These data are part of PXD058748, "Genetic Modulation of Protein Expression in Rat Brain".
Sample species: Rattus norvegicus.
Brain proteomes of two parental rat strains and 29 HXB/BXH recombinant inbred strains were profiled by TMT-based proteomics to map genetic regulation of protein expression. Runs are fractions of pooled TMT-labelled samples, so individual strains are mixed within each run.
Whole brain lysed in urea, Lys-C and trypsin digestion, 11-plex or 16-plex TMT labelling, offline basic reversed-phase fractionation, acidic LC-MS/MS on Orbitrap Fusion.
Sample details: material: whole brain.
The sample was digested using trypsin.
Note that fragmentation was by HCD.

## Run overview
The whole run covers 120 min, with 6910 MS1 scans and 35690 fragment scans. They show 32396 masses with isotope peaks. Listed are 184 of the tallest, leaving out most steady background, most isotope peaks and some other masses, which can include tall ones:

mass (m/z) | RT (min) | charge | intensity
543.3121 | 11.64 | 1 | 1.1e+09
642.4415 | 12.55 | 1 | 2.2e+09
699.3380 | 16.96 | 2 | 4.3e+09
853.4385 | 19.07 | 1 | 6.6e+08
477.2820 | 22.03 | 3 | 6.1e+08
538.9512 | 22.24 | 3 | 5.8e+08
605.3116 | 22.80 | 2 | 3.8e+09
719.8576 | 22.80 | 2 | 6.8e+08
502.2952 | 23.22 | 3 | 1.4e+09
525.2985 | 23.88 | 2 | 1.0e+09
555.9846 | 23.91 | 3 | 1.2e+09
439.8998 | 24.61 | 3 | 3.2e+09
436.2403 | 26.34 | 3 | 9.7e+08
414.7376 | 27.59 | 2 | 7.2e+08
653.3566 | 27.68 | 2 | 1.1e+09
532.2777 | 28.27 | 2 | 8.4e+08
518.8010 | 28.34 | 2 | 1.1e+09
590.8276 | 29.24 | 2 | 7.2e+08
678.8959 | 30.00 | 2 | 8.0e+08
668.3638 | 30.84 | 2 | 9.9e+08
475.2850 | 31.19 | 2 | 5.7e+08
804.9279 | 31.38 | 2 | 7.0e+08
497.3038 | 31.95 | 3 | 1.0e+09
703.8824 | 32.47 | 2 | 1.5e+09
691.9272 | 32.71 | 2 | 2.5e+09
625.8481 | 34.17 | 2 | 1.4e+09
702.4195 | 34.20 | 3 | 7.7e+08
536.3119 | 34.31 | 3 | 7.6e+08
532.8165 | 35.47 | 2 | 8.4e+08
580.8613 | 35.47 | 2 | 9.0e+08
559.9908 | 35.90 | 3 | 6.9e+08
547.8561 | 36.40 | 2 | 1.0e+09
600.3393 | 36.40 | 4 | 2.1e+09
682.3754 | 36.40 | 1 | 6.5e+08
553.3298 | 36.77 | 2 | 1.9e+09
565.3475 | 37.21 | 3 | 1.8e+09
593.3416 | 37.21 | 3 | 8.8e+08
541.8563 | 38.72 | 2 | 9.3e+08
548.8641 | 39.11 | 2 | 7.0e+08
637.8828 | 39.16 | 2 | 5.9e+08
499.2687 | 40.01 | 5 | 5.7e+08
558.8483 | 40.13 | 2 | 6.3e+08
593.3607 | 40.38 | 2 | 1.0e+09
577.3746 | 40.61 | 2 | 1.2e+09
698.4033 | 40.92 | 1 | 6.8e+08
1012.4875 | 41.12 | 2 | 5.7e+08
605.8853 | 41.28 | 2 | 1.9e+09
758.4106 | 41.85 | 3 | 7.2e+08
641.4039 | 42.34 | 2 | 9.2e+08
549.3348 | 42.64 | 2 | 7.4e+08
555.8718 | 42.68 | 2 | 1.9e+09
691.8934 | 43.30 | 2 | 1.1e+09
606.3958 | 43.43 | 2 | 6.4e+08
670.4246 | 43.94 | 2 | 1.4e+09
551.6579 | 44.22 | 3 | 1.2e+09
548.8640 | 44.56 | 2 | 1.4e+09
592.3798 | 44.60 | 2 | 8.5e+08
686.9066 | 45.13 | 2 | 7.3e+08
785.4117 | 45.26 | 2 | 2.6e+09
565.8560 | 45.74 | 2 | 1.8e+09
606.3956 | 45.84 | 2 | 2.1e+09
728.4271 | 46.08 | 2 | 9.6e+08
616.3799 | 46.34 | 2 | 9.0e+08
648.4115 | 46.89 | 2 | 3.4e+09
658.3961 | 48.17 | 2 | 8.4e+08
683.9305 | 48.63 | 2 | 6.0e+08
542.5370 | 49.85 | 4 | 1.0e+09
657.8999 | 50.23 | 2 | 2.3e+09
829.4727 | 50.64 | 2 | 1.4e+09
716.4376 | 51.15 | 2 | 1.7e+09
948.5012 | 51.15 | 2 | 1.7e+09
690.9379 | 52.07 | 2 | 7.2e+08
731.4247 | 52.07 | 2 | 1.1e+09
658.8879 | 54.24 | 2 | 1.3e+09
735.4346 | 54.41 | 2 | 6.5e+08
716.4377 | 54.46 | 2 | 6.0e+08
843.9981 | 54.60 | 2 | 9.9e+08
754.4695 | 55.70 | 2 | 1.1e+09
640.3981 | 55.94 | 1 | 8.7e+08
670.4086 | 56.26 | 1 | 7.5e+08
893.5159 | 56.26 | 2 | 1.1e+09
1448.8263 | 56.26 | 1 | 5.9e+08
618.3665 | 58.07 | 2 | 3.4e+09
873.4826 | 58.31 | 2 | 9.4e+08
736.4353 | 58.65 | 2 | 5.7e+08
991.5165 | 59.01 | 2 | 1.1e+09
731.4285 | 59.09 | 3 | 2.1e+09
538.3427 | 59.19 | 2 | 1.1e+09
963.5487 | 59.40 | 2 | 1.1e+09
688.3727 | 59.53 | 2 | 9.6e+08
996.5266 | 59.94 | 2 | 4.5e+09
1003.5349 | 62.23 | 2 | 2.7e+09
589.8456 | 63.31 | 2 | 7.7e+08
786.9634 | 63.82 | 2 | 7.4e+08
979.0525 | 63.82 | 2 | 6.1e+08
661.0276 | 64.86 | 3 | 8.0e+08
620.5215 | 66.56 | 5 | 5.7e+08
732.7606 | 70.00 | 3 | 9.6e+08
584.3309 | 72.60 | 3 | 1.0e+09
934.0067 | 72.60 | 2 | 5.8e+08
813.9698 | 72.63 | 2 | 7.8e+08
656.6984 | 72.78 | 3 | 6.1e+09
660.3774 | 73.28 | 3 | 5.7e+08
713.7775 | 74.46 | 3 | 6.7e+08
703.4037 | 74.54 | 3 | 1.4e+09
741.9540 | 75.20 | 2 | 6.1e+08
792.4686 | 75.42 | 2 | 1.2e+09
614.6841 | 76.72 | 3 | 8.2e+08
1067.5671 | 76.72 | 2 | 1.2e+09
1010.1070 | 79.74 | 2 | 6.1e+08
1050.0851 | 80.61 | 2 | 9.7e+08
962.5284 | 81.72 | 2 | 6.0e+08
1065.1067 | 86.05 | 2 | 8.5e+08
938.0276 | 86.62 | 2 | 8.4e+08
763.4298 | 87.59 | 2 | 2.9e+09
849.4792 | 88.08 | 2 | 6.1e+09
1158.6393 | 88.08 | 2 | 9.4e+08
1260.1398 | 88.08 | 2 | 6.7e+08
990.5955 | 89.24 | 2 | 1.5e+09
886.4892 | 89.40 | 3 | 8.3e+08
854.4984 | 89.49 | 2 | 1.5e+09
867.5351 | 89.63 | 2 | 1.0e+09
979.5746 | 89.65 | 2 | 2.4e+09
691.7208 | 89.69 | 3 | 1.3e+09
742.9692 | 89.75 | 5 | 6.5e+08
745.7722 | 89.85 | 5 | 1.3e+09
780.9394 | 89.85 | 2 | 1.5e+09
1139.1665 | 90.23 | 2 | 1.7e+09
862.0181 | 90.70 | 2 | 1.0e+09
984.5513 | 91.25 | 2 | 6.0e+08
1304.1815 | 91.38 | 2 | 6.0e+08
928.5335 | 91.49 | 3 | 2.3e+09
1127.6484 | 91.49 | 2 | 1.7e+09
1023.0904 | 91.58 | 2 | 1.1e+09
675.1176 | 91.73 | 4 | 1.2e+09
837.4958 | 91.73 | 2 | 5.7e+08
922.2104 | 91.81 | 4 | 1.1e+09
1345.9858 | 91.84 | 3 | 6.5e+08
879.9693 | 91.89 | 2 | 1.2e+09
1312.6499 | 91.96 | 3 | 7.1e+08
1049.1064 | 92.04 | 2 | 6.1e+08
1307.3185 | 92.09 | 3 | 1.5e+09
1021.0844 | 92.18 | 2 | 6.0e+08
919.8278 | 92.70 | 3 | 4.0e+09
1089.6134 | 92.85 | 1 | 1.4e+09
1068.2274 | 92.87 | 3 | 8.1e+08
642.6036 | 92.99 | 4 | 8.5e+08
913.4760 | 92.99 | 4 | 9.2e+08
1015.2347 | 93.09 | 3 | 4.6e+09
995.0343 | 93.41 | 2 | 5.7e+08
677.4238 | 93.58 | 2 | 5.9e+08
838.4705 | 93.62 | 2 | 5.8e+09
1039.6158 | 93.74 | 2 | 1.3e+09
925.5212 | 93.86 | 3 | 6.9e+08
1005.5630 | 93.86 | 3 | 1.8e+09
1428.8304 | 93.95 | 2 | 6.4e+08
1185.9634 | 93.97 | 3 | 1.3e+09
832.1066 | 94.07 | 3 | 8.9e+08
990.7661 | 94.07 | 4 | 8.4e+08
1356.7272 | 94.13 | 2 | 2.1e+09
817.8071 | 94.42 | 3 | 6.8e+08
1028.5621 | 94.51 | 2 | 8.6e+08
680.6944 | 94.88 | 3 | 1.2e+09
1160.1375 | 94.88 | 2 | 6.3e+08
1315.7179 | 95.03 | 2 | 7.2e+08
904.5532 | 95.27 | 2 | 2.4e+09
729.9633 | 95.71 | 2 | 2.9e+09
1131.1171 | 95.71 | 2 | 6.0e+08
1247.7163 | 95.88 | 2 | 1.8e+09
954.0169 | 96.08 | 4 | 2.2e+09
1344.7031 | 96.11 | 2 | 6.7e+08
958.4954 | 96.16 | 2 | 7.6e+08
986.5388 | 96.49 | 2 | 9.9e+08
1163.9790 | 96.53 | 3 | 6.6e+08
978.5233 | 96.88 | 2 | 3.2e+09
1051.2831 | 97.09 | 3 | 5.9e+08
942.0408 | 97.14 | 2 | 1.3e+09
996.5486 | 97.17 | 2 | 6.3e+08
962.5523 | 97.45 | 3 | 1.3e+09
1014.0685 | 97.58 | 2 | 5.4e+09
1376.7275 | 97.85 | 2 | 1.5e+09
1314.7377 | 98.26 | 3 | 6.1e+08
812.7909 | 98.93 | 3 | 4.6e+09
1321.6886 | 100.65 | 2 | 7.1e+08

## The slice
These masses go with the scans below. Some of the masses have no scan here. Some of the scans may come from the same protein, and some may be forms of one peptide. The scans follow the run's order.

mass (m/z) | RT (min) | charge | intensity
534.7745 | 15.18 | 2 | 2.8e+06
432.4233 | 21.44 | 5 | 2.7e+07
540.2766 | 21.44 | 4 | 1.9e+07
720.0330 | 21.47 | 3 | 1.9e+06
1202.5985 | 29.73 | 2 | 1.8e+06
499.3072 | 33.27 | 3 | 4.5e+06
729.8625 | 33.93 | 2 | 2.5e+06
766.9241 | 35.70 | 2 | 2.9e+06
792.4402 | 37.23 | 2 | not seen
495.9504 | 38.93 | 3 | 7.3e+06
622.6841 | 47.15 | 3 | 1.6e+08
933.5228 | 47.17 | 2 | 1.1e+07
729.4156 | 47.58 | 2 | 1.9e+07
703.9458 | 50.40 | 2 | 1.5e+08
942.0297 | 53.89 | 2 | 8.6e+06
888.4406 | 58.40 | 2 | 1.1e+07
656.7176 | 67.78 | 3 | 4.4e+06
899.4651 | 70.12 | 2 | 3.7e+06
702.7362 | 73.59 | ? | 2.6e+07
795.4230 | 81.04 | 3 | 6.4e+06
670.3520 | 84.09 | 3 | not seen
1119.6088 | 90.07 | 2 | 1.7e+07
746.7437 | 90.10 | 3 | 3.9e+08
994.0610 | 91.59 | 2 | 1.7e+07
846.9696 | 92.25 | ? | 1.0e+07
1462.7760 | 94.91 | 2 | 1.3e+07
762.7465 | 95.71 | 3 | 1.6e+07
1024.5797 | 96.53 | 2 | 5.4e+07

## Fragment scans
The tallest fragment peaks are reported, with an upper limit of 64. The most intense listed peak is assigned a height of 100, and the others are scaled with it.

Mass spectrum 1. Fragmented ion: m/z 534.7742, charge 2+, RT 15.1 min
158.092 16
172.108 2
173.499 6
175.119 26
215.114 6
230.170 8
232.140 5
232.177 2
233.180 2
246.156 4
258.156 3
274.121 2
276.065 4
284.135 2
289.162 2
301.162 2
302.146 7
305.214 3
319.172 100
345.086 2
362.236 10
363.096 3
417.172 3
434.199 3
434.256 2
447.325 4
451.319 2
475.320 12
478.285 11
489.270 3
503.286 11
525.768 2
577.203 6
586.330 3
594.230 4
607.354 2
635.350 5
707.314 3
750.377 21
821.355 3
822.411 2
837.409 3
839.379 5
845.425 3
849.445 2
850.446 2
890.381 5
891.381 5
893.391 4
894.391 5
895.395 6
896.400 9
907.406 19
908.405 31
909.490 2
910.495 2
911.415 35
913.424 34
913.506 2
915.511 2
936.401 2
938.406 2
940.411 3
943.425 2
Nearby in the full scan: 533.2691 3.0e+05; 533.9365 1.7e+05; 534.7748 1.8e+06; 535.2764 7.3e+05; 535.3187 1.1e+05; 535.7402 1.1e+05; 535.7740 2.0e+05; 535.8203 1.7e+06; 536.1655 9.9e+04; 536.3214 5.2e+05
Fragment matches: y1-NH3 at 158.092, y1 at 175.119, y2-NH3 at 215.114, y2 at 232.140, internal IC[+57.0215] at 274.121, internal C[+57.0215]D at 276.065, y3-H2O at 301.162, y3-NH3 at 302.146, tag ion at 305.214, y3 at 319.172, internal C[+57.0215]DS-H2O at 345.086, b1 at 362.236, internal C[+57.0215]DS at 363.096, y4-NH3 at 417.172, y4 at 434.199, a2 at 447.325, b2 at 475.320, parent-H2O^2 at 525.768, y5-NH3 at 577.203, y5 at 594.230, a3 at 607.354, b3 at 635.350, y6 at 707.314, b4 at 750.377, b5 at 837.409
Proposed peptide: [+304.2071]-GIC[+57.0215]DSGR - confident
From: Reelin (Reln, P58751)

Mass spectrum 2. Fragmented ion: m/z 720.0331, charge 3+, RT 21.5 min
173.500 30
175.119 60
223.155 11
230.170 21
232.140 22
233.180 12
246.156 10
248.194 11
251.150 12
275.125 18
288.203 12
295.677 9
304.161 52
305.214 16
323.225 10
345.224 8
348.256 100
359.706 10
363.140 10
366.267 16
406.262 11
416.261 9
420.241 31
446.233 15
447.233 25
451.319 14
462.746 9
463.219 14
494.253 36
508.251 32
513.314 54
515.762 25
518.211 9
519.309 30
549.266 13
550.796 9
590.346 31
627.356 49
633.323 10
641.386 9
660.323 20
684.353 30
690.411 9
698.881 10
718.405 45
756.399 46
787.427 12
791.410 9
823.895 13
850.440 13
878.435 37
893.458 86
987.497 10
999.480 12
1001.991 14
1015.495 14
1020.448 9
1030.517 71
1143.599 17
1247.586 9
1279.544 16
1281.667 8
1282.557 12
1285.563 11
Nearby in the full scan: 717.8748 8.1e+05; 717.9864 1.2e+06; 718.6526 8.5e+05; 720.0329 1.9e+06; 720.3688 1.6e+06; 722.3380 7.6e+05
Fragment matches: y1 at 175.119, internal HL-CO at 223.155, y2 at 232.140, internal HL at 251.150, internal HH at 275.125, tag ion at 305.214, y3 at 345.224, y4 at 416.261, b1 at 420.241, y8^2 at 447.233, b6^2 at 508.251, y5 at 513.314, y9^2 at 515.762, internal HHEN at 518.211, b2 at 519.309, b3 at 590.346, y6 at 627.356, b8^2 at 633.323, a4 at 690.411, b4 at 718.405, y7 at 756.399, a5 at 850.440, b5 at 878.435, y8 at 893.458, a6 at 987.497, b6 at 1015.495, y9 at 1030.517, y10 at 1143.599
Proposed peptide: [+304.2071]-DVAQC[+57.0215]HLHHENPALGR - confident
From: IQ motif and Sec7 domain ArfGEF 2 (Iqsec2, A0A8I6GKX8)

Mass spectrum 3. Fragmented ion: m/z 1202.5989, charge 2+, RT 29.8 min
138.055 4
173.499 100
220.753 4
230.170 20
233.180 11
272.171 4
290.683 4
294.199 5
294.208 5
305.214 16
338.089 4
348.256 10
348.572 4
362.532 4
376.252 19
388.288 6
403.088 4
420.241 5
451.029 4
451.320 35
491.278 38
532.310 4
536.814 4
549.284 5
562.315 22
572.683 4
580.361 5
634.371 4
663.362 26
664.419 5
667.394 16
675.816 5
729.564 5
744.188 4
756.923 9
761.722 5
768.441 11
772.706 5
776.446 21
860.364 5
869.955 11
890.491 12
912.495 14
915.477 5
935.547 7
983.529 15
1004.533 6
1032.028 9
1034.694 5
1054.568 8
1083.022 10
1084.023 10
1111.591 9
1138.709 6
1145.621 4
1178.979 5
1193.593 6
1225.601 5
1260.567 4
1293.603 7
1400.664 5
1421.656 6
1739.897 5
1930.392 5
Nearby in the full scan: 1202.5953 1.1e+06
Fragment matches: tag ion at 305.214, a1 at 348.256, b1 at 376.252, y1 at 451.320, b2 at 491.278, b3 at 562.315, y2 at 580.361, b4 at 663.362, y3 at 667.394, y4 at 768.441, b5 at 776.446, b6 at 890.491, y6 at 912.495, y7 at 983.529, b7 at 1004.533, y8 at 1054.568, y9 at 1111.591, parent-H2O^2 at 1193.593, b9 at 1293.603, y11 at 1400.664, b11 at 1421.656
Proposed peptide: [+304.2071]-ADATLNNC[+57.0215]EGAAGSTSEK[+304.2071] - confident
From: AN1-type zinc finger protein 5 (Zfand5, B5DF11)

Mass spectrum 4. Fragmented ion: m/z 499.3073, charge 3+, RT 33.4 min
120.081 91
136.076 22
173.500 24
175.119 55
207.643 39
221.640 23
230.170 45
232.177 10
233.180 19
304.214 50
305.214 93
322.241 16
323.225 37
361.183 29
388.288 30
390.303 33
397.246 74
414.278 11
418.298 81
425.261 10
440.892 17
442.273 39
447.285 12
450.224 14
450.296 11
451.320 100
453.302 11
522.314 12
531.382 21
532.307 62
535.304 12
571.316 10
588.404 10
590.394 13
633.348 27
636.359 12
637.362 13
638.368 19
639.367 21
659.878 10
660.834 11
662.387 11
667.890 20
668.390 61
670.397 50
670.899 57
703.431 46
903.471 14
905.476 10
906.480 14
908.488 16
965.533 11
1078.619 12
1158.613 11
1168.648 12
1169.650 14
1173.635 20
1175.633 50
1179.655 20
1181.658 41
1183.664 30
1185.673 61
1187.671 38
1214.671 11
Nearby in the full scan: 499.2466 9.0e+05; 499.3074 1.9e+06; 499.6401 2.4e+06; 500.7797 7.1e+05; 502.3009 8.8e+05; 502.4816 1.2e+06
Fragment matches: y2^2 at 304.214, tag ion at 305.214, a1 at 390.303, y4^2 at 397.246, b1 at 418.298, y1 at 451.320, b2 at 531.382, b3 at 588.404, y2-NH3 at 590.394, b4 at 703.431, y6 at 965.533, y7 at 1078.619
Proposed peptide: [+304.2071]-IIGDADRK[+304.2071] - confident
From: Exo/endonuclease G (Exog, A0ABK0LY75)

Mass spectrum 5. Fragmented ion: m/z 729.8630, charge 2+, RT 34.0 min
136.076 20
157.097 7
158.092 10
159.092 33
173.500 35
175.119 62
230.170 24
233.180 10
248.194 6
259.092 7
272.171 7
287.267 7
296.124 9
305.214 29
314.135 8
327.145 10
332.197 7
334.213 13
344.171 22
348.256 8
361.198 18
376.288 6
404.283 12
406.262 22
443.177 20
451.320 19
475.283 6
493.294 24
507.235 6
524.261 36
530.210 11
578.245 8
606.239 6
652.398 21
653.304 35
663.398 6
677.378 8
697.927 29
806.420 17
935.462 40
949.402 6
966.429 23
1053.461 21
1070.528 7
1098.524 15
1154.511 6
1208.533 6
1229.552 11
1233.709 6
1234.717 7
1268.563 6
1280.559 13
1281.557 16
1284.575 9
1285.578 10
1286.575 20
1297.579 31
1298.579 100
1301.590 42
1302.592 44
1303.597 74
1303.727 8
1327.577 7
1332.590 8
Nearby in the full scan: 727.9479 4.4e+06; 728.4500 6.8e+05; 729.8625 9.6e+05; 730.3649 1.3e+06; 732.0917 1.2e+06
Fragment matches: Imm-Y at 136.076, y1-NH3 at 158.092, Imm-W at 159.092, y1 at 175.119, internal PSE-H2O at 296.124, tag ion at 305.214, internal PSE at 314.135, y2-NH3 at 344.171, y2 at 361.198, b1 at 406.262, internal PSEE at 443.177, b2-H2O at 475.283, b2 at 493.294, y3-NH3 at 507.235, y3 at 524.261, internal PSEEY at 606.239, y4 at 653.304, b4 at 677.378, b5 at 806.420, b6 at 935.462, y7-NH3 at 949.402, y7 at 966.429, y8 at 1053.461, a7 at 1070.528, b7 at 1098.524
Proposed peptide: [+304.2071]-TSPSEEYWR - confident
From: Isoform 2 of Sodium- and chloride-dependent glycine transporter 1 (Slc6a9, P28572-1) (or a close relative)

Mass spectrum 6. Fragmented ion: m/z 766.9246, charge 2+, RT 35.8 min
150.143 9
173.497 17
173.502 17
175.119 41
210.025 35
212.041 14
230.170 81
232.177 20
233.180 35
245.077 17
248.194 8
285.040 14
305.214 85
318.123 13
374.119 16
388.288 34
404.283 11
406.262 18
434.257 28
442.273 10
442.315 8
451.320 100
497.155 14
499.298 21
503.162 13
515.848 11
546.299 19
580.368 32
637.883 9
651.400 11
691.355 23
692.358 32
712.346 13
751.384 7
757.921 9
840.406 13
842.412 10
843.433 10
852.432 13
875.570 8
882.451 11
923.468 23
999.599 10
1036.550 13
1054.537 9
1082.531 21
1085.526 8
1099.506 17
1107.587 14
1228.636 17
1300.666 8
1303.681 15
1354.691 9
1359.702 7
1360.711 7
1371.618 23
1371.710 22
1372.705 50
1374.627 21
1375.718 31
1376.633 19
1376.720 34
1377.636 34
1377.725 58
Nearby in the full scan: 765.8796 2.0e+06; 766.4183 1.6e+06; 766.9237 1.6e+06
Fragment matches: tag ion at 305.214, a1 at 406.262, b1 at 434.257, y1 at 451.320, y3 at 651.400, b3 at 712.346, parent-H2O^2 at 757.921, b5 at 882.451, a7 at 1054.537, b7 at 1082.531
Proposed peptide: [+304.2071]-EYDAVAEK[+304.2071] - possible
From: Structural maintenance of chromosomes protein (Smc4, A0A8I5ZMN6), if the peptide is right

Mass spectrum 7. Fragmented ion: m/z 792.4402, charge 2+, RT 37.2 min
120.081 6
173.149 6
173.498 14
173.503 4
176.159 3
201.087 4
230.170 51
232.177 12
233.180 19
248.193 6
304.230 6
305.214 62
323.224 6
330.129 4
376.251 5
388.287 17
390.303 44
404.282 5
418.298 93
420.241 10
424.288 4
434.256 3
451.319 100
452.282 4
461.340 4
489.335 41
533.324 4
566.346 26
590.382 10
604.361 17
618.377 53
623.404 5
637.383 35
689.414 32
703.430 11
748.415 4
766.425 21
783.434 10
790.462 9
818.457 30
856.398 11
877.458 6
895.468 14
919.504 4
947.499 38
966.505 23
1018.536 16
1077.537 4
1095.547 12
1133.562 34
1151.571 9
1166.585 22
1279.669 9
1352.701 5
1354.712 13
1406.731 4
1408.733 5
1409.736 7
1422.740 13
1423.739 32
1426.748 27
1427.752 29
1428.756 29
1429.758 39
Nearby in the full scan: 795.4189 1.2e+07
Fragment matches: internal AE at 201.087, tag ion at 305.214, internal EAE at 330.129, a1 at 390.303, b1 at 418.298, y1 at 451.319, a2 at 461.340, b2 at 489.335, y2 at 566.346, a3 at 590.382, b3 at 618.377, y3 at 637.383, b4 at 689.414, y4-H2O at 748.415, y4 at 766.425, parent-H2O^2 at 783.434, a5 at 790.462, b5 at 818.457, y5-H2O at 877.458, y5 at 895.468, a6 at 919.504, b6 at 947.499, y6 at 966.505, b7 at 1018.536, y7-H2O at 1077.537, y7 at 1095.547, b8 at 1133.562, y8 at 1166.585
Proposed peptide: [+304.2071]-LAEAEEADK[+304.2071] - confident
From: Transferrin receptor protein 1 (Tfrc, Q99376)

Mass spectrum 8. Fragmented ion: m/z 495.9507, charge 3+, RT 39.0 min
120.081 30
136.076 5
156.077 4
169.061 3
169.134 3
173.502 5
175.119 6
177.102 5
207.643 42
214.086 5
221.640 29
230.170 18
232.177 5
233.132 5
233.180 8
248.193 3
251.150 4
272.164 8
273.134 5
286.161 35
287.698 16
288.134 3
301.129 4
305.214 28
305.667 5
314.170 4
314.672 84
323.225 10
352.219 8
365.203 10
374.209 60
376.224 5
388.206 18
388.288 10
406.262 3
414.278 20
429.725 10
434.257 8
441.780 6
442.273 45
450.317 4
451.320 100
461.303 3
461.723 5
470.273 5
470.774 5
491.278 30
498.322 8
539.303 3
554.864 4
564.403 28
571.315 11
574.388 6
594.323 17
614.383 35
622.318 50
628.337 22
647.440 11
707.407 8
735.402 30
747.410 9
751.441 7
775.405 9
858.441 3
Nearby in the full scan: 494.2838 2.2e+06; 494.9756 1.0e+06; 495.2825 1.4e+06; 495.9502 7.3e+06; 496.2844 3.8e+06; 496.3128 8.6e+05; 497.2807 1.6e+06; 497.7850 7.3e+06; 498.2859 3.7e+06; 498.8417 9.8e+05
Fragment matches: Imm-F at 120.081, b1^2 at 221.640, b2^2 at 286.161, tag ion at 305.214, b3-H2O^2 at 305.667, b3^2 at 314.672, b4^2 at 388.206, a1 at 414.278, b1 at 442.273, y1 at 451.320, b5^2 at 461.723, y2 at 564.403, b2 at 571.315, b3 at 628.337, y3-CH4SO at 647.440, a4 at 747.410, b4 at 775.405, b5-CH4SO at 858.441
Proposed peptide: [+304.2071]-HEGFM[+15.9949]LK[+304.2071] - probable
From: Oxysterol-binding protein (Osbpl6, A6HMH4)

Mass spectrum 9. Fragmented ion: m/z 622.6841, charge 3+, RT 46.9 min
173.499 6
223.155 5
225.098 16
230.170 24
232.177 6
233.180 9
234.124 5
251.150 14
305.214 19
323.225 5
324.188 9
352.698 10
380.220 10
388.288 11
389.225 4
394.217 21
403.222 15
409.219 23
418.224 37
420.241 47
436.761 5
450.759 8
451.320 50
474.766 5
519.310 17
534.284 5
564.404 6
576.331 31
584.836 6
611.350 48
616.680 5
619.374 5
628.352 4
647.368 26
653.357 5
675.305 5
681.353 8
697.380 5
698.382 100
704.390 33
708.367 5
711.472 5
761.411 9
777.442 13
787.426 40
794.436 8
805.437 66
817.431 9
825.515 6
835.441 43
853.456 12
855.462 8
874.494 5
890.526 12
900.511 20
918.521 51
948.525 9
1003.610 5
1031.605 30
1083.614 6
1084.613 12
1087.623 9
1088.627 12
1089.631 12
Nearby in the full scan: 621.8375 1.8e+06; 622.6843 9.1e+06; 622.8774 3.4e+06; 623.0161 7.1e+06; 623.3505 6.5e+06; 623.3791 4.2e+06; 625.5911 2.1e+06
Fragment matches: internal LH-CO at 223.155, internal HS at 225.098, internal LH at 251.150, tag ion at 305.214, y4-H2O^2 at 409.219, y4^2 at 418.224, b1 at 420.241, y1 at 451.320, y5^2 at 474.766, b2 at 519.310, b3 at 576.331, b9^2 at 584.836, y2 at 611.350, parent-H2O^3 at 616.680, a4 at 619.374, b10^2 at 628.352, b4 at 647.368, y3-NH3 at 681.353, y3 at 698.382, b5 at 704.390, b11^2 at 708.367, a6 at 777.442, b6-H2O at 787.426, b6 at 805.437, y4-H2O at 817.431, y4 at 835.441, a7 at 890.526, b7-H2O at 900.511, b7 at 918.521, y5 at 948.525, a8 at 1003.610, b8 at 1031.605
Proposed peptide: [+304.2071]-DVGAGTLLHSC[+57.0215]K[+304.2071] - confident
From: Cytosolic non-specific dipeptidase (Cndp2, Q6Q0N1)

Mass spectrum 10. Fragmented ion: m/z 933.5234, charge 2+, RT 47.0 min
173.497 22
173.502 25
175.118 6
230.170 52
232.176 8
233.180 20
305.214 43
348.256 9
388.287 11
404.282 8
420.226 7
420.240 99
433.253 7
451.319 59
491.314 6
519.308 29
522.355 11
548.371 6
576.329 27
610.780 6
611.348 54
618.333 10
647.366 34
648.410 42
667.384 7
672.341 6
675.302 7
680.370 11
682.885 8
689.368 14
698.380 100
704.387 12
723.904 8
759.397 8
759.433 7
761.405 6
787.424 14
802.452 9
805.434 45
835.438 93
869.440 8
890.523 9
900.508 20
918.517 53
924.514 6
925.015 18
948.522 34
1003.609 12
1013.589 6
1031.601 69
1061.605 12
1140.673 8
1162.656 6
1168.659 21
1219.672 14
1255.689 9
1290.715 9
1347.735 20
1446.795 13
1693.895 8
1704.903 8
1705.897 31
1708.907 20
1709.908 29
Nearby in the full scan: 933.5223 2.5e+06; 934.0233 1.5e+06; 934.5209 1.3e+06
Same neutral mass as scan 9, in a different charge state and at about the same time. Shared peaks include that scan's b6, b7, b8, y1, y2, y3, y4 and y5.
Fragment matches: tag ion at 305.214, b1 at 420.240, y1 at 451.319, a2 at 491.314, b2 at 519.308, b3 at 576.329, y2 at 611.348, b4 at 647.366, y3-H2O at 680.370, y3 at 698.380, b5 at 704.387, y11^2 at 723.904, b6-H2O at 787.424, b6 at 805.434, y4 at 835.438, a7 at 890.523, b7-H2O at 900.508, b7 at 918.517, parent-H2O^2 at 924.514, parent-NH3^2 at 925.015, y5 at 948.522, a8 at 1003.609, b8-H2O at 1013.589, b8 at 1031.601, y6 at 1061.605, y7 at 1162.656, b9 at 1168.659, y8 at 1219.672, b10 at 1255.689, y9 at 1290.715, y10 at 1347.735, y11 at 1446.795
Proposed peptide: [+304.2071]-DVGAGTLLHSC[+57.0215]K[+304.2071] - confident
From: Cytosolic non-specific dipeptidase (Cndp2, Q6Q0N1)

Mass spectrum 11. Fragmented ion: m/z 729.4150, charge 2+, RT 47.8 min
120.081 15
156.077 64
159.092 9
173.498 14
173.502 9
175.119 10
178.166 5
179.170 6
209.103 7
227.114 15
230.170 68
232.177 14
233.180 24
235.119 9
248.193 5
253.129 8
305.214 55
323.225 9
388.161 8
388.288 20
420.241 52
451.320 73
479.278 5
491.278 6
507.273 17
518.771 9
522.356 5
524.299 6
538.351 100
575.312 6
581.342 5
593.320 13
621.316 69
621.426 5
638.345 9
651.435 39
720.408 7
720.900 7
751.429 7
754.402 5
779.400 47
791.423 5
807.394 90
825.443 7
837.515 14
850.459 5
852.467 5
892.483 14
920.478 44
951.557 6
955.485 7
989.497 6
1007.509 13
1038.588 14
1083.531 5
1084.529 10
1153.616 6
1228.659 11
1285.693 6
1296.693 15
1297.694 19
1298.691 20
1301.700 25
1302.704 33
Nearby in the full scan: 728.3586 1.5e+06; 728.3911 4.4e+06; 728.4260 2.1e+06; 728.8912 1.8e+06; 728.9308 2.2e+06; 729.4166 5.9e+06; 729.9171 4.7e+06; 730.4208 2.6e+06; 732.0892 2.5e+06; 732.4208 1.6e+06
Fragment matches: Imm-W at 159.092, tag ion at 305.214, internal SNW at 388.161, b1 at 420.241, y1 at 451.320, a2 at 479.278, b2 at 507.273, y2 at 538.351, a3 at 593.320, b3 at 621.316, y3 at 651.435, parent-H2O^2 at 720.408, parent-NH3^2 at 720.900, a4 at 779.400, b4 at 807.394, y4 at 837.515, a5 at 892.483, b5 at 920.478, y5 at 951.557, b6-H2O at 989.497, b6 at 1007.509, y6 at 1038.588
Proposed peptide: [+304.2071]-DSNWISK[+304.2071] - confident
From: Transferrin receptor protein 1 (Tfrc, Q99376)

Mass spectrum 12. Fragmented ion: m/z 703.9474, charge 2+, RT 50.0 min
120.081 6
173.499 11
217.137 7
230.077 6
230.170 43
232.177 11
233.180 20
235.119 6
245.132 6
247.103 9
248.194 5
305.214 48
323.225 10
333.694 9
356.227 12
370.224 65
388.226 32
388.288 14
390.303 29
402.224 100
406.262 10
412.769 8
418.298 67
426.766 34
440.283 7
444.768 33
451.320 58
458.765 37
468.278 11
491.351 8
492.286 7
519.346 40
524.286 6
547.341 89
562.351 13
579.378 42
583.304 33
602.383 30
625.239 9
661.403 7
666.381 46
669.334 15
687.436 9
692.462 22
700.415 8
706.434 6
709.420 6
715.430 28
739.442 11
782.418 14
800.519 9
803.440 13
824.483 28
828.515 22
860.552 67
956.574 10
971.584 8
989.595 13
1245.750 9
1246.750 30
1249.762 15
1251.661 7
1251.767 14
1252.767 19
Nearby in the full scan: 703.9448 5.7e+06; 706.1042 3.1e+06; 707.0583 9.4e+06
Fragment matches: tag ion at 305.214, a1 at 390.303, b1 at 418.298, y1 at 451.320, a2 at 519.346, b2 at 547.341, y2-NH3 at 562.351, y2 at 579.378, a4 at 687.436, y3 at 692.462, b4 at 715.430, a5 at 800.519, b5 at 828.515, y5 at 860.552, b6 at 956.574, y6-H2O at 971.584, y6 at 989.595
Proposed peptide: [+304.2071]-LEPAIQK[+304.2071] - confident
From: Syntaxin-17 (Stx17, Q9Z158)

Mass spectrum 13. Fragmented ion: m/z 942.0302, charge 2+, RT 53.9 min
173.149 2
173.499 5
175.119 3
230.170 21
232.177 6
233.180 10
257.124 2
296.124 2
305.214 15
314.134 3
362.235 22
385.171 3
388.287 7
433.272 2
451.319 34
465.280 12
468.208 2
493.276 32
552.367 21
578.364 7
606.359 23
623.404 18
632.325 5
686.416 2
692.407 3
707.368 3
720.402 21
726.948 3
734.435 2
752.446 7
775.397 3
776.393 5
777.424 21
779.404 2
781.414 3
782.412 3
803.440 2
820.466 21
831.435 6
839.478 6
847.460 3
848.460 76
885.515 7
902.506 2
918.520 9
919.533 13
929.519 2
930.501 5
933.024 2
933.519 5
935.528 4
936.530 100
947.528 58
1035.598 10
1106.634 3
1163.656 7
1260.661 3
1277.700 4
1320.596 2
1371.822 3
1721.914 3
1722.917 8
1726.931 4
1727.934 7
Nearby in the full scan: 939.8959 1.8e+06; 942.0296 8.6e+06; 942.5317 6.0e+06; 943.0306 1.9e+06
Fragment matches: internal PSE-H2O at 296.124, tag ion at 305.214, internal PSE at 314.134, b1 at 362.235, internal PSEA at 385.171, y1 at 451.319, a2 at 465.280, b2 at 493.276, y2 at 552.367, a3 at 578.364, b3 at 606.359, y3 at 623.404, a4 at 692.407, b4 at 720.402, y4-H2O at 734.435, y4 at 752.446, b5 at 777.424, a6 at 820.466, b6-NH3 at 831.435, y5 at 839.478, b6 at 848.460, y6-H2O at 918.520, a7 at 919.533, b7-H2O at 929.519, b7-NH3 at 930.501, parent-H2O^2 at 933.024, parent-NH3^2 at 933.519, y6 at 936.530, b7 at 947.528, y7 at 1035.598, y8 at 1106.634, y9 at 1163.656, b10 at 1260.661, y10 at 1277.700
Proposed peptide: [+304.2071]-GMLNGAVPSEATK[+304.2071] - confident
From: Isoform 2 of Sodium- and chloride-dependent glycine transporter 1 (Slc6a9, P28572-1)

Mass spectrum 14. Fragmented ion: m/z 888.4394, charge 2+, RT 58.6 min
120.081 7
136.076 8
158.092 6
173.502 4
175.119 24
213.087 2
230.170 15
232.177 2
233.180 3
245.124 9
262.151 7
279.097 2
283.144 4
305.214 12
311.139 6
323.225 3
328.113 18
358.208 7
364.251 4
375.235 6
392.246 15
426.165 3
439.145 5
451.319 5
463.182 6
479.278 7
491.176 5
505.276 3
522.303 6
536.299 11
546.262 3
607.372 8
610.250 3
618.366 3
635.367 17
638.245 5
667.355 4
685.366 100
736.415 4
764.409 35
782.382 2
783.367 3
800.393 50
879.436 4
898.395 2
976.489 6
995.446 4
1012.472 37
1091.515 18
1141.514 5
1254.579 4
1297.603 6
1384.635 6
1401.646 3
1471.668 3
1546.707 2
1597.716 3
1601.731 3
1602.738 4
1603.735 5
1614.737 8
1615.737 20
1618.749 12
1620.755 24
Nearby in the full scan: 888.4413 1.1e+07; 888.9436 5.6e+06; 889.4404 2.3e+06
Fragment matches: Imm-F at 120.081, Imm-Y at 136.076, y1-NH3 at 158.092, y1 at 175.119, internal PD at 213.087, y2-NH3 at 245.124, y2 at 262.151, internal DY at 279.097, internal YF-CO at 283.144, tag ion at 305.214, internal YF at 311.139, internal PDD at 328.113, y3-NH3 at 358.208, a1 at 364.251, y3 at 375.235, b1 at 392.246, internal DYF at 426.165, b2 at 479.278, internal PDDY at 491.176, y4-NH3 at 505.276, y4 at 522.303, b3 at 536.299, a4 at 607.372, b4 at 635.367, internal PDDYF at 638.245, y5-H2O at 667.355, y5 at 685.366, a5 at 736.415, b5 at 764.409, y6-H2O at 782.382, y6-NH3 at 783.367, y6 at 800.393, parent-H2O^2 at 879.436, y7-NH3 at 898.395, b7 at 976.489, y8-NH3 at 995.446, y8 at 1012.472, b8 at 1091.515, y9 at 1141.514, b9 at 1254.579, y11 at 1297.603, y12 at 1384.635, b10 at 1401.646
Proposed peptide: [+304.2071]-SSGVEPDDYFLSR - confident
From: Exo/endonuclease G (Exog, A0ABK0LY75)

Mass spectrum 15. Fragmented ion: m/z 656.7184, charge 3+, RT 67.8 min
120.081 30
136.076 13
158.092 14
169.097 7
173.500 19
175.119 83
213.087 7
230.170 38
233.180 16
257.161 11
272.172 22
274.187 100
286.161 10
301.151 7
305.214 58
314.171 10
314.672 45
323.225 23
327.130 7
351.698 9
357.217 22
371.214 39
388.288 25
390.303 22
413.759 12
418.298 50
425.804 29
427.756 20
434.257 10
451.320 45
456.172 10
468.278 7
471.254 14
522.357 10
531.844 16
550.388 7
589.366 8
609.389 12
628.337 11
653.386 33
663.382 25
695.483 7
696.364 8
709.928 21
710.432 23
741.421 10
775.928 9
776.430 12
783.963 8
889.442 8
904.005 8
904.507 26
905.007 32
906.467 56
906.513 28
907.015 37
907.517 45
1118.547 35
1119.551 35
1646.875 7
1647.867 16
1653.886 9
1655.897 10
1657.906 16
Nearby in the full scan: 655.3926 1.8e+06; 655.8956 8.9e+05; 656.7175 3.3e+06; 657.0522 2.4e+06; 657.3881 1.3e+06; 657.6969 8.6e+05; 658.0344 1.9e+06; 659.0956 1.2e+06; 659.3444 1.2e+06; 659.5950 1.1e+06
Fragment matches: Imm-F at 120.081, y1-NH3 at 158.092, y1 at 175.119, y2-NH3 at 257.161, y2 at 274.187, tag ion at 305.214, internal PDN at 327.130, a1 at 390.303, b1 at 418.298, b2^2 at 425.804, internal PDNE at 456.172, b4^2 at 531.844, b6^2 at 653.386, y5 at 663.382, b7^2 at 709.928, y10^2 at 775.928, y10^2 13C at 776.430, y7-NH3 at 889.442, y7 at 906.467, y9 at 1118.547, y9 13C at 1119.551
Proposed peptide: [+304.2071]-IK[+304.2071]PDNELFEVR - confident
From: Golgin subfamily A member 1 (Golga1, A6JEW1)
Likely interfering peptide: [+304.2071]-EHGLIFMETSAK[+304.2071] (3+, m/z 657.70): y1 at 451.320, y2 at 522.357, y3 at 609.389, b3 at 628.337, y4 at 710.432, b4 at 741.421

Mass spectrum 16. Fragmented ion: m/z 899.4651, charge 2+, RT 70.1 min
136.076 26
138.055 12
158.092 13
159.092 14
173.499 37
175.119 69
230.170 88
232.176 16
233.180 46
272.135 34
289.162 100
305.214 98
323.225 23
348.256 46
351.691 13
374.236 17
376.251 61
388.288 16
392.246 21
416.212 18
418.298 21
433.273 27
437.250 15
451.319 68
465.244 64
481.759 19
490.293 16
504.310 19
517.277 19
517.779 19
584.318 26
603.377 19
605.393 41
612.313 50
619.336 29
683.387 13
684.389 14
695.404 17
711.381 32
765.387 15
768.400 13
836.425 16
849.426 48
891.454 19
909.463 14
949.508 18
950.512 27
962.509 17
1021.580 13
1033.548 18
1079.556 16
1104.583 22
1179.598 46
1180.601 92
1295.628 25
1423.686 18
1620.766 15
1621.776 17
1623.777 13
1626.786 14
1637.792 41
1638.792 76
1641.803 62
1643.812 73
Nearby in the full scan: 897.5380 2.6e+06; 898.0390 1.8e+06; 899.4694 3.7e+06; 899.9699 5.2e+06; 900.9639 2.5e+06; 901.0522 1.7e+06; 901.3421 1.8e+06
Fragment matches: Imm-Y at 136.076, y1-NH3 at 158.092, y1 at 175.119, y2-NH3 at 272.135, y2 at 289.162, tag ion at 305.214, a1 at 348.256, b1 at 376.251, b2 at 504.310, b3 at 619.336, y6 at 765.387, y7 at 836.425, b5 at 849.426, y8 at 949.508, b6 at 962.509, b7 at 1033.548, b8 at 1104.583, y10 at 1179.598
Proposed peptide: [+304.2071]-AQDTELAAYLENR - confident
From: Diacylglycerol kinase zeta (Dgkz, O08560)

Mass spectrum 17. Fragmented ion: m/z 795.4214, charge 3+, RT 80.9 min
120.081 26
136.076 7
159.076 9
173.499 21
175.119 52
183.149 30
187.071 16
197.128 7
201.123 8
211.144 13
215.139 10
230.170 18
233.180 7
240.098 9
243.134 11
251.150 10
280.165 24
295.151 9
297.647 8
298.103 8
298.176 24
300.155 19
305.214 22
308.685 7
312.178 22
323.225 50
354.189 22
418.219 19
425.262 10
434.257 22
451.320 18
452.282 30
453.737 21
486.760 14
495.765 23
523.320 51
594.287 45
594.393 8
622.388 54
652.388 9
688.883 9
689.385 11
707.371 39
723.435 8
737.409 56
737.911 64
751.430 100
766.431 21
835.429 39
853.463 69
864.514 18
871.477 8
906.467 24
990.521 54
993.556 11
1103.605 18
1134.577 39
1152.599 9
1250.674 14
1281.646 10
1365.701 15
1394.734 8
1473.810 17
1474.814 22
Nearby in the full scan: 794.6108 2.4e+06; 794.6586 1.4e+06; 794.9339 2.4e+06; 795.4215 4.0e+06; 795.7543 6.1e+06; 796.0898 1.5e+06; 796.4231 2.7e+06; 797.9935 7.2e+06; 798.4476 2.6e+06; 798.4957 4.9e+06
Fragment matches: Imm-F at 120.081, y1 at 175.119, y2-NH3 at 295.151, internal ALD at 300.155, tag ion at 305.214, y2 at 312.178, y3 at 425.262, b1 at 434.257, y8-H2O^2 at 486.760, y8^2 at 495.765, b2 at 594.287, y5 at 652.388, b3 at 707.371, y6 at 766.431, b4 at 835.429, y7 at 853.463, b5 at 906.467, y8 at 990.521, y9 at 1103.605, b7 at 1134.577, y10 at 1250.674, b8 at 1281.646, y11 at 1365.701, b9 at 1394.734
Proposed peptide: [+304.2071]-EC[+57.0215]LQALDFLHSNQVIHR - confident
From: Serine/threonine-protein kinase PAK 3 (Pak3, Q62829)

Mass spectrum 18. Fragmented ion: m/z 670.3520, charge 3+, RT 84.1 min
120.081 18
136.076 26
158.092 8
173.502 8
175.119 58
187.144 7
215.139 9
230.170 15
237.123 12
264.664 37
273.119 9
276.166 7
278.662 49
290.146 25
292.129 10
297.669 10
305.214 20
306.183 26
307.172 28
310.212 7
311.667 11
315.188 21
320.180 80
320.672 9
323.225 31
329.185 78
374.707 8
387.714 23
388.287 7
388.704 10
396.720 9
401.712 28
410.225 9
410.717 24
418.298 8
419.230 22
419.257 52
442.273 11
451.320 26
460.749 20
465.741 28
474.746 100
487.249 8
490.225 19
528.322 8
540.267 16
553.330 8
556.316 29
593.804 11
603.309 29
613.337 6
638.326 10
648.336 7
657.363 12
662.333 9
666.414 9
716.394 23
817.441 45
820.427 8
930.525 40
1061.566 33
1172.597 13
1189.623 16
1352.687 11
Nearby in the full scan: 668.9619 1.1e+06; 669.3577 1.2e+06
Fragment matches: Imm-Y at 136.076, y1-NH3 at 158.092, y1 at 175.119, internal LT-CO at 187.144, internal LT at 215.139, y2-NH3 at 273.119, b2^2 at 278.662, y2 at 290.146, internal YQ at 292.129, tag ion at 305.214, b3-H2O^2 at 320.180, b3-NH3^2 at 320.672, b3^2 at 329.185, b4-H2O^2 at 401.712, b4^2 at 410.717, b1 at 419.257, b5-H2O^2 at 465.741, b5^2 at 474.746, y4 at 490.225, a2 at 528.322, b6^2 at 540.267, b2 at 556.316, y5 at 603.309, b8-H2O^2 at 638.326, b3 at 657.363, y6 at 716.394, y7 at 817.441, b4 at 820.427, y8 at 930.525, y9 at 1061.566, y10-NH3 at 1172.597, y10 at 1189.623, y11 at 1352.687
Proposed peptide: [+304.2071]-NHTYQMLTLLAEDR - confident
From: FHF complex subunit HOOK-interacting protein 1B (Fhip1b, Q66H54)

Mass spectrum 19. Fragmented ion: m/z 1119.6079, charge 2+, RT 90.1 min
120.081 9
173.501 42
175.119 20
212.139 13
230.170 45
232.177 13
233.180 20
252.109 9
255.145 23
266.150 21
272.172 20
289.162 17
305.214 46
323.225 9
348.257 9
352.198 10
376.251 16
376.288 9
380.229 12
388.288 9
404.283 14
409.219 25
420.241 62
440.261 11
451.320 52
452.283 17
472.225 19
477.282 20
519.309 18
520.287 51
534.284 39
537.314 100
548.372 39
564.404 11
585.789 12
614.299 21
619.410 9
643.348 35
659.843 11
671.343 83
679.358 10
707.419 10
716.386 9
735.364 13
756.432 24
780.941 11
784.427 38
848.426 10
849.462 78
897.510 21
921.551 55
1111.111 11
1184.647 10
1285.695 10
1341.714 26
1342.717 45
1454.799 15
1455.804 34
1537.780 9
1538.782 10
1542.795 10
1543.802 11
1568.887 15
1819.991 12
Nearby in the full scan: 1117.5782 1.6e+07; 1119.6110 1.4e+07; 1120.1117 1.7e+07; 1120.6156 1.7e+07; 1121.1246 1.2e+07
Fragment matches: Imm-F at 120.081, y1 at 175.119, internal NH at 252.109, y2-NH3 at 255.145, internal PPA at 266.150, y2 at 272.172, tag ion at 305.214, b1 at 420.241, y4 at 440.261, y5-NH3 at 520.287, b2 at 534.284, y5 at 537.314, a3 at 643.348, b3 at 671.343, y7 at 707.419, a4 at 756.432, b4 at 784.427, b5 at 897.510, y9 at 921.551, b8-H2O at 1184.647, y13 at 1341.714, y14 at 1454.799
Proposed peptide: [+304.2071]-DNHLLGTFDLTGIPPAPR - confident
From: Endoplasmic reticulum chaperone BiP (Hspa5, P06761)

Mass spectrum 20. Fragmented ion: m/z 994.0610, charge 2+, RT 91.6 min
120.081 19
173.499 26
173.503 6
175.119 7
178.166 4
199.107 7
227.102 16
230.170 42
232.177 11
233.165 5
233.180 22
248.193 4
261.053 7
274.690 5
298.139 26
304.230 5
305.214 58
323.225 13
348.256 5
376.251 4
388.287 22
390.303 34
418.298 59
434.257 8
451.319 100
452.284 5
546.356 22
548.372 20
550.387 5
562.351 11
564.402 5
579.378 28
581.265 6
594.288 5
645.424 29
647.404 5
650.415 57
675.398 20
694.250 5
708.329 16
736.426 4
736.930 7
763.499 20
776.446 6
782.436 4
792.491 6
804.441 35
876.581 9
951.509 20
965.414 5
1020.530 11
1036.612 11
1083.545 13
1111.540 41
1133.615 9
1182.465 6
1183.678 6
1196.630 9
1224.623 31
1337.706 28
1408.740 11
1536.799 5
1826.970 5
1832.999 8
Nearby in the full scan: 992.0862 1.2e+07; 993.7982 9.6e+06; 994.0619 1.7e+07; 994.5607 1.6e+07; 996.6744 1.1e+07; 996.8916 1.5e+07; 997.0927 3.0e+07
Fragment matches: Imm-F at 120.081, tag ion at 305.214, a1 at 390.303, b1 at 418.298, y1 at 451.319, b2 at 546.356, y2-NH3 at 562.351, y2 at 579.378, a3 at 647.404, y3 at 650.415, b3 at 675.398, y4 at 763.499, a4 at 776.446, b4 at 804.441, y5 at 876.581, b5 at 951.509, y6 at 1036.612, a6 at 1083.545, b6 at 1111.540, y7 at 1183.678, a7 at 1196.630, b7 at 1224.623, b8 at 1337.706, b9 at 1408.740, b10 at 1536.799
Proposed peptide: [+304.2071]-LQEEFC[+57.0215]LIAQK[+304.2071] - confident
From: Oxysterol-binding protein (Osbpl6, A6HMH4)

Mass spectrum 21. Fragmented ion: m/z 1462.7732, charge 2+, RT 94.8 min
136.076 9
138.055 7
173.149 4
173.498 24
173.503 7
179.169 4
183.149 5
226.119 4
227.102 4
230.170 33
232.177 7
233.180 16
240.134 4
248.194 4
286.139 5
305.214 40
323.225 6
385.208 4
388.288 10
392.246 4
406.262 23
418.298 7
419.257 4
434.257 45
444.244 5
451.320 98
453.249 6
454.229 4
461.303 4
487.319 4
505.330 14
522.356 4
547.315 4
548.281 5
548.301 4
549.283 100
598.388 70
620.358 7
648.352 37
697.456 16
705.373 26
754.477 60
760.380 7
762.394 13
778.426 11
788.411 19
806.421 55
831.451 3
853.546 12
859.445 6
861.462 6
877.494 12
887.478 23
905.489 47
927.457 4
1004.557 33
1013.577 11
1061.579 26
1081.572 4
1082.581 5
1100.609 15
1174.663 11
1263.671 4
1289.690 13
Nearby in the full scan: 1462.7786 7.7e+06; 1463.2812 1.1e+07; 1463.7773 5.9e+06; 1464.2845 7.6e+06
Fragment matches: Imm-Y at 136.076, internal GID at 286.139, tag ion at 305.214, internal VGID at 385.208, a1 at 406.262, b1 at 434.257, y1 at 451.320, b2 at 549.283, y2 at 598.388, a3 at 620.358, b3 at 648.352, y3 at 697.456, b4 at 705.373, y4 at 754.477, a5 at 778.426, b5-H2O at 788.411, b5 at 806.421, y5 at 853.546, a6 at 877.494, b6-H2O at 887.478, b6 at 905.489, b7 at 1004.557, y6 at 1013.577, b8 at 1061.579, y7 at 1100.609, b9 at 1174.663, y8 at 1263.671, b10 at 1289.690
Proposed peptide: [+304.2071]-EDVGTVVGIDLGTTYSC[+57.0215]VGVFK[+304.2071] - confident
From: Endoplasmic reticulum chaperone BiP (Hspa5, P06761)

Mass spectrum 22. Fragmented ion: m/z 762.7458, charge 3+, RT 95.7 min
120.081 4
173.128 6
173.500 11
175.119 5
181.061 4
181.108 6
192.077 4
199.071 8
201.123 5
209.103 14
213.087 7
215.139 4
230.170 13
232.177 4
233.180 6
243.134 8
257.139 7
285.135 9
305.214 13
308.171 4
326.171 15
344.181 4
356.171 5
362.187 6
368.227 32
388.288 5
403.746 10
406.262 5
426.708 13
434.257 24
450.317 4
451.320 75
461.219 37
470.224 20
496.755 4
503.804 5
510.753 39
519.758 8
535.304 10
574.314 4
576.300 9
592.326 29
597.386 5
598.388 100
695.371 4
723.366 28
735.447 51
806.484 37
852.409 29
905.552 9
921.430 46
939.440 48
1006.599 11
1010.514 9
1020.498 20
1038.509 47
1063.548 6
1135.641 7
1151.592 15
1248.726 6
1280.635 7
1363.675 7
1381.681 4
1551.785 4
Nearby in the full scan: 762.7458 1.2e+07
Fragment matches: Imm-F at 120.081, internal TV-CO at 173.128, internal AH-CO at 181.108, internal TV at 201.123, internal AH at 209.103, internal IE-CO at 215.139, internal IE at 243.134, internal HF-CO at 257.139, internal HF at 285.135, tag ion at 305.214, internal VAH at 308.171, internal IET-H2O at 326.171, internal IET at 344.181, internal AHF at 356.171, y3^2 at 368.227, y4^2 at 403.746, a1 at 406.262, b1 at 434.257, y1 at 451.320, y6^2 at 503.804, b2 at 535.304, b3-H2O at 574.314, b3 at 592.326, y2 at 598.388, a4 at 695.371, b4 at 723.366, y3 at 735.447, y4 at 806.484, b5 at 852.409, y5 at 905.552, b6-H2O at 921.430, b6 at 939.440, y6 at 1006.599, a7 at 1010.514, b7-H2O at 1020.498, b7 at 1038.509, y7 at 1135.641, b8 at 1151.592, y8 at 1248.726, b9 at 1280.635, b10-H2O at 1363.675, b10 at 1381.681, b12 at 1551.785
Proposed peptide: [+304.2071]-ETGMESVIETVAHFK[+304.2071] - confident
From: E3 ubiquitin-protein ligase (Ubr2, D5MTH0)

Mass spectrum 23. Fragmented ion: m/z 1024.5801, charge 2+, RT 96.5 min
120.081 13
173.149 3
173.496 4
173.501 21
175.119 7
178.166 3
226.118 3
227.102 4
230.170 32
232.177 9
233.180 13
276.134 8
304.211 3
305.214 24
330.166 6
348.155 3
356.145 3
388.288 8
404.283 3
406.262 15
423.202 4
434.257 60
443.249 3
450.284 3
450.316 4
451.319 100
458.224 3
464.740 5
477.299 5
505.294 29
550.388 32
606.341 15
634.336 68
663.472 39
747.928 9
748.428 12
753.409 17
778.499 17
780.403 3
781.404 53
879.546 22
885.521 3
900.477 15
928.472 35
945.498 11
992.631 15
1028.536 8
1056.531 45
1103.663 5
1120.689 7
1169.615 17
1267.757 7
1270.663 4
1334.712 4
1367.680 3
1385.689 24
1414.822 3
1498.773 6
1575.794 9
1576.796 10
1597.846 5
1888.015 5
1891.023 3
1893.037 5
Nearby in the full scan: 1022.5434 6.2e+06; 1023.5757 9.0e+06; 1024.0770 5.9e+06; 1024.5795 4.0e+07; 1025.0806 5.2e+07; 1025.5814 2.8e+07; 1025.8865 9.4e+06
Fragment matches: Imm-F at 120.081, internal FQ at 276.134, tag ion at 305.214, internal LTD at 330.166, internal AEF at 348.155, a1 at 406.262, internal FFQ at 423.202, b1 at 434.257, internal LTDL at 443.249, y1 at 451.319, internal QLTD at 458.224, a2 at 477.299, b2 at 505.294, y2 at 550.388, a3 at 606.341, b3 at 634.336, y3 at 663.472, a4 at 753.409, y4 at 778.499, b4 at 781.404, y5 at 879.546, a5 at 900.477, b5 at 928.472, y6 at 992.631, a6 at 1028.536, b6 at 1056.531, y7-NH3 at 1103.663, y7 at 1120.689, b7 at 1169.615, y8 at 1267.757, b8 at 1270.663, b9-H2O at 1367.680, b9 at 1385.689, y9 at 1414.822, b10 at 1498.773, b11 at 1597.846
Proposed peptide: [+304.2071]-EAEFFQLTDLVK[+304.2071] - confident
From: Potassium channel tetramerization domain containing 8 (Kctd8, A0ABK0LAW4)

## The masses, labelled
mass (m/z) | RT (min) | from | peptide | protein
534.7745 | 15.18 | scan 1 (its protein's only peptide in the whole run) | [+304.2071]-GIC[+57.0215]DSGR | Reln (rests on one peptide)
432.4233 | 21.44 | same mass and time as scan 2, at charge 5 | [+304.2071]-DVAQC[+57.0215]HLHHENPALGR | Iqsec2
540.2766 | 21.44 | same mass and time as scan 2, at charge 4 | [+304.2071]-DVAQC[+57.0215]HLHHENPALGR | Iqsec2
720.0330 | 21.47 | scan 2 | [+304.2071]-DVAQC[+57.0215]HLHHENPALGR | Iqsec2
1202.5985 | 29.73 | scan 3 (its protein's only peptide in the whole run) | [+304.2071]-ADATLNNC[+57.0215]EGAAGSTSEK[+304.2071] | Zfand5 (rests on one peptide)
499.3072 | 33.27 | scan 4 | [+304.2071]-IIGDADRK[+304.2071] | Exog
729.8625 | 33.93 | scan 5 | [+304.2071]-TSPSEEYWR | Slc6a9 (or a close relative)
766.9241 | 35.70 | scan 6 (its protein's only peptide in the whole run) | [+304.2071]-EYDAVAEK[+304.2071] (uncertain) | Smc4, if the peptide is right (rests on one peptide)
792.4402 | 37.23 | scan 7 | [+304.2071]-LAEAEEADK[+304.2071] | Tfrc
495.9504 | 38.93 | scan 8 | [+304.2071]-HEGFM[+15.9949]LK[+304.2071] | Osbpl6
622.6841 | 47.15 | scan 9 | [+304.2071]-DVGAGTLLHSC[+57.0215]K[+304.2071] | Cndp2
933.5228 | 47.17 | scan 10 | [+304.2071]-DVGAGTLLHSC[+57.0215]K[+304.2071] | Cndp2
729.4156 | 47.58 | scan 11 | [+304.2071]-DSNWISK[+304.2071] | Tfrc
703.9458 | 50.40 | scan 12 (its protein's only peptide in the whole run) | [+304.2071]-LEPAIQK[+304.2071] | Stx17 (rests on one peptide)
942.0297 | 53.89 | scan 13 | [+304.2071]-GMLNGAVPSEATK[+304.2071] | Slc6a9
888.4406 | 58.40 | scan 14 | [+304.2071]-SSGVEPDDYFLSR | Exog
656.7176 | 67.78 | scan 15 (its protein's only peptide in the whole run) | [+304.2071]-IK[+304.2071]PDNELFEVR | Golga1 (rests on one peptide)
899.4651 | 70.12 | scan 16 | [+304.2071]-AQDTELAAYLENR | Dgkz
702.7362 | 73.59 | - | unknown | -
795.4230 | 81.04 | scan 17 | [+304.2071]-EC[+57.0215]LQALDFLHSNQVIHR | Pak3
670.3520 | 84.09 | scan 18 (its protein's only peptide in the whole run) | [+304.2071]-NHTYQMLTLLAEDR | Fhip1b (rests on one peptide)
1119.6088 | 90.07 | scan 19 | [+304.2071]-DNHLLGTFDLTGIPPAPR | Hspa5
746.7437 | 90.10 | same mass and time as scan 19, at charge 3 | [+304.2071]-DNHLLGTFDLTGIPPAPR | Hspa5
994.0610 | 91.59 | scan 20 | [+304.2071]-LQEEFC[+57.0215]LIAQK[+304.2071] | Osbpl6
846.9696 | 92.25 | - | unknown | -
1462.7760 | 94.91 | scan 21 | [+304.2071]-EDVGTVVGIDLGTTYSC[+57.0215]VGVFK[+304.2071] | Hspa5
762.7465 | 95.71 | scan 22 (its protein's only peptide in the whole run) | [+304.2071]-ETGMESVIETVAHFK[+304.2071] | Ubr2 (rests on one peptide)
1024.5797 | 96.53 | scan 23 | [+304.2071]-EAEFFQLTDLVK[+304.2071] | Kctd8

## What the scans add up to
- Scans 4 and 14: 2 peptides of Exo/endonuclease G (Exog, A0ABK0LY75). These scans cover residues 178-185 and 409-421 of its 443 residues.
- Scans 5 and 13: 2 peptides of Isoform 2 of Sodium- and chloride-dependent glycine transporter 1 (Slc6a9, P28572-1). These scans cover residues 8-20 and 189-197 of its 633 residues. 1 of the peptides could also come from a close relative.
- Scans 7 and 11: 2 peptides of Transferrin receptor protein 1 (Tfrc, Q99376). These scans cover residues 101-109 and 526-532 of its 761 residues.
- Scans 8 and 20: 2 peptides of Oxysterol-binding protein (Osbpl6, A6HMH4). These scans cover residues 89-95 and 374-384 of its 984 residues.
- Scans 19 and 21: 2 peptides of Endoplasmic reticulum chaperone BiP (Hspa5, P06761). These scans cover residues 25-46 and 475-492 of its 654 residues.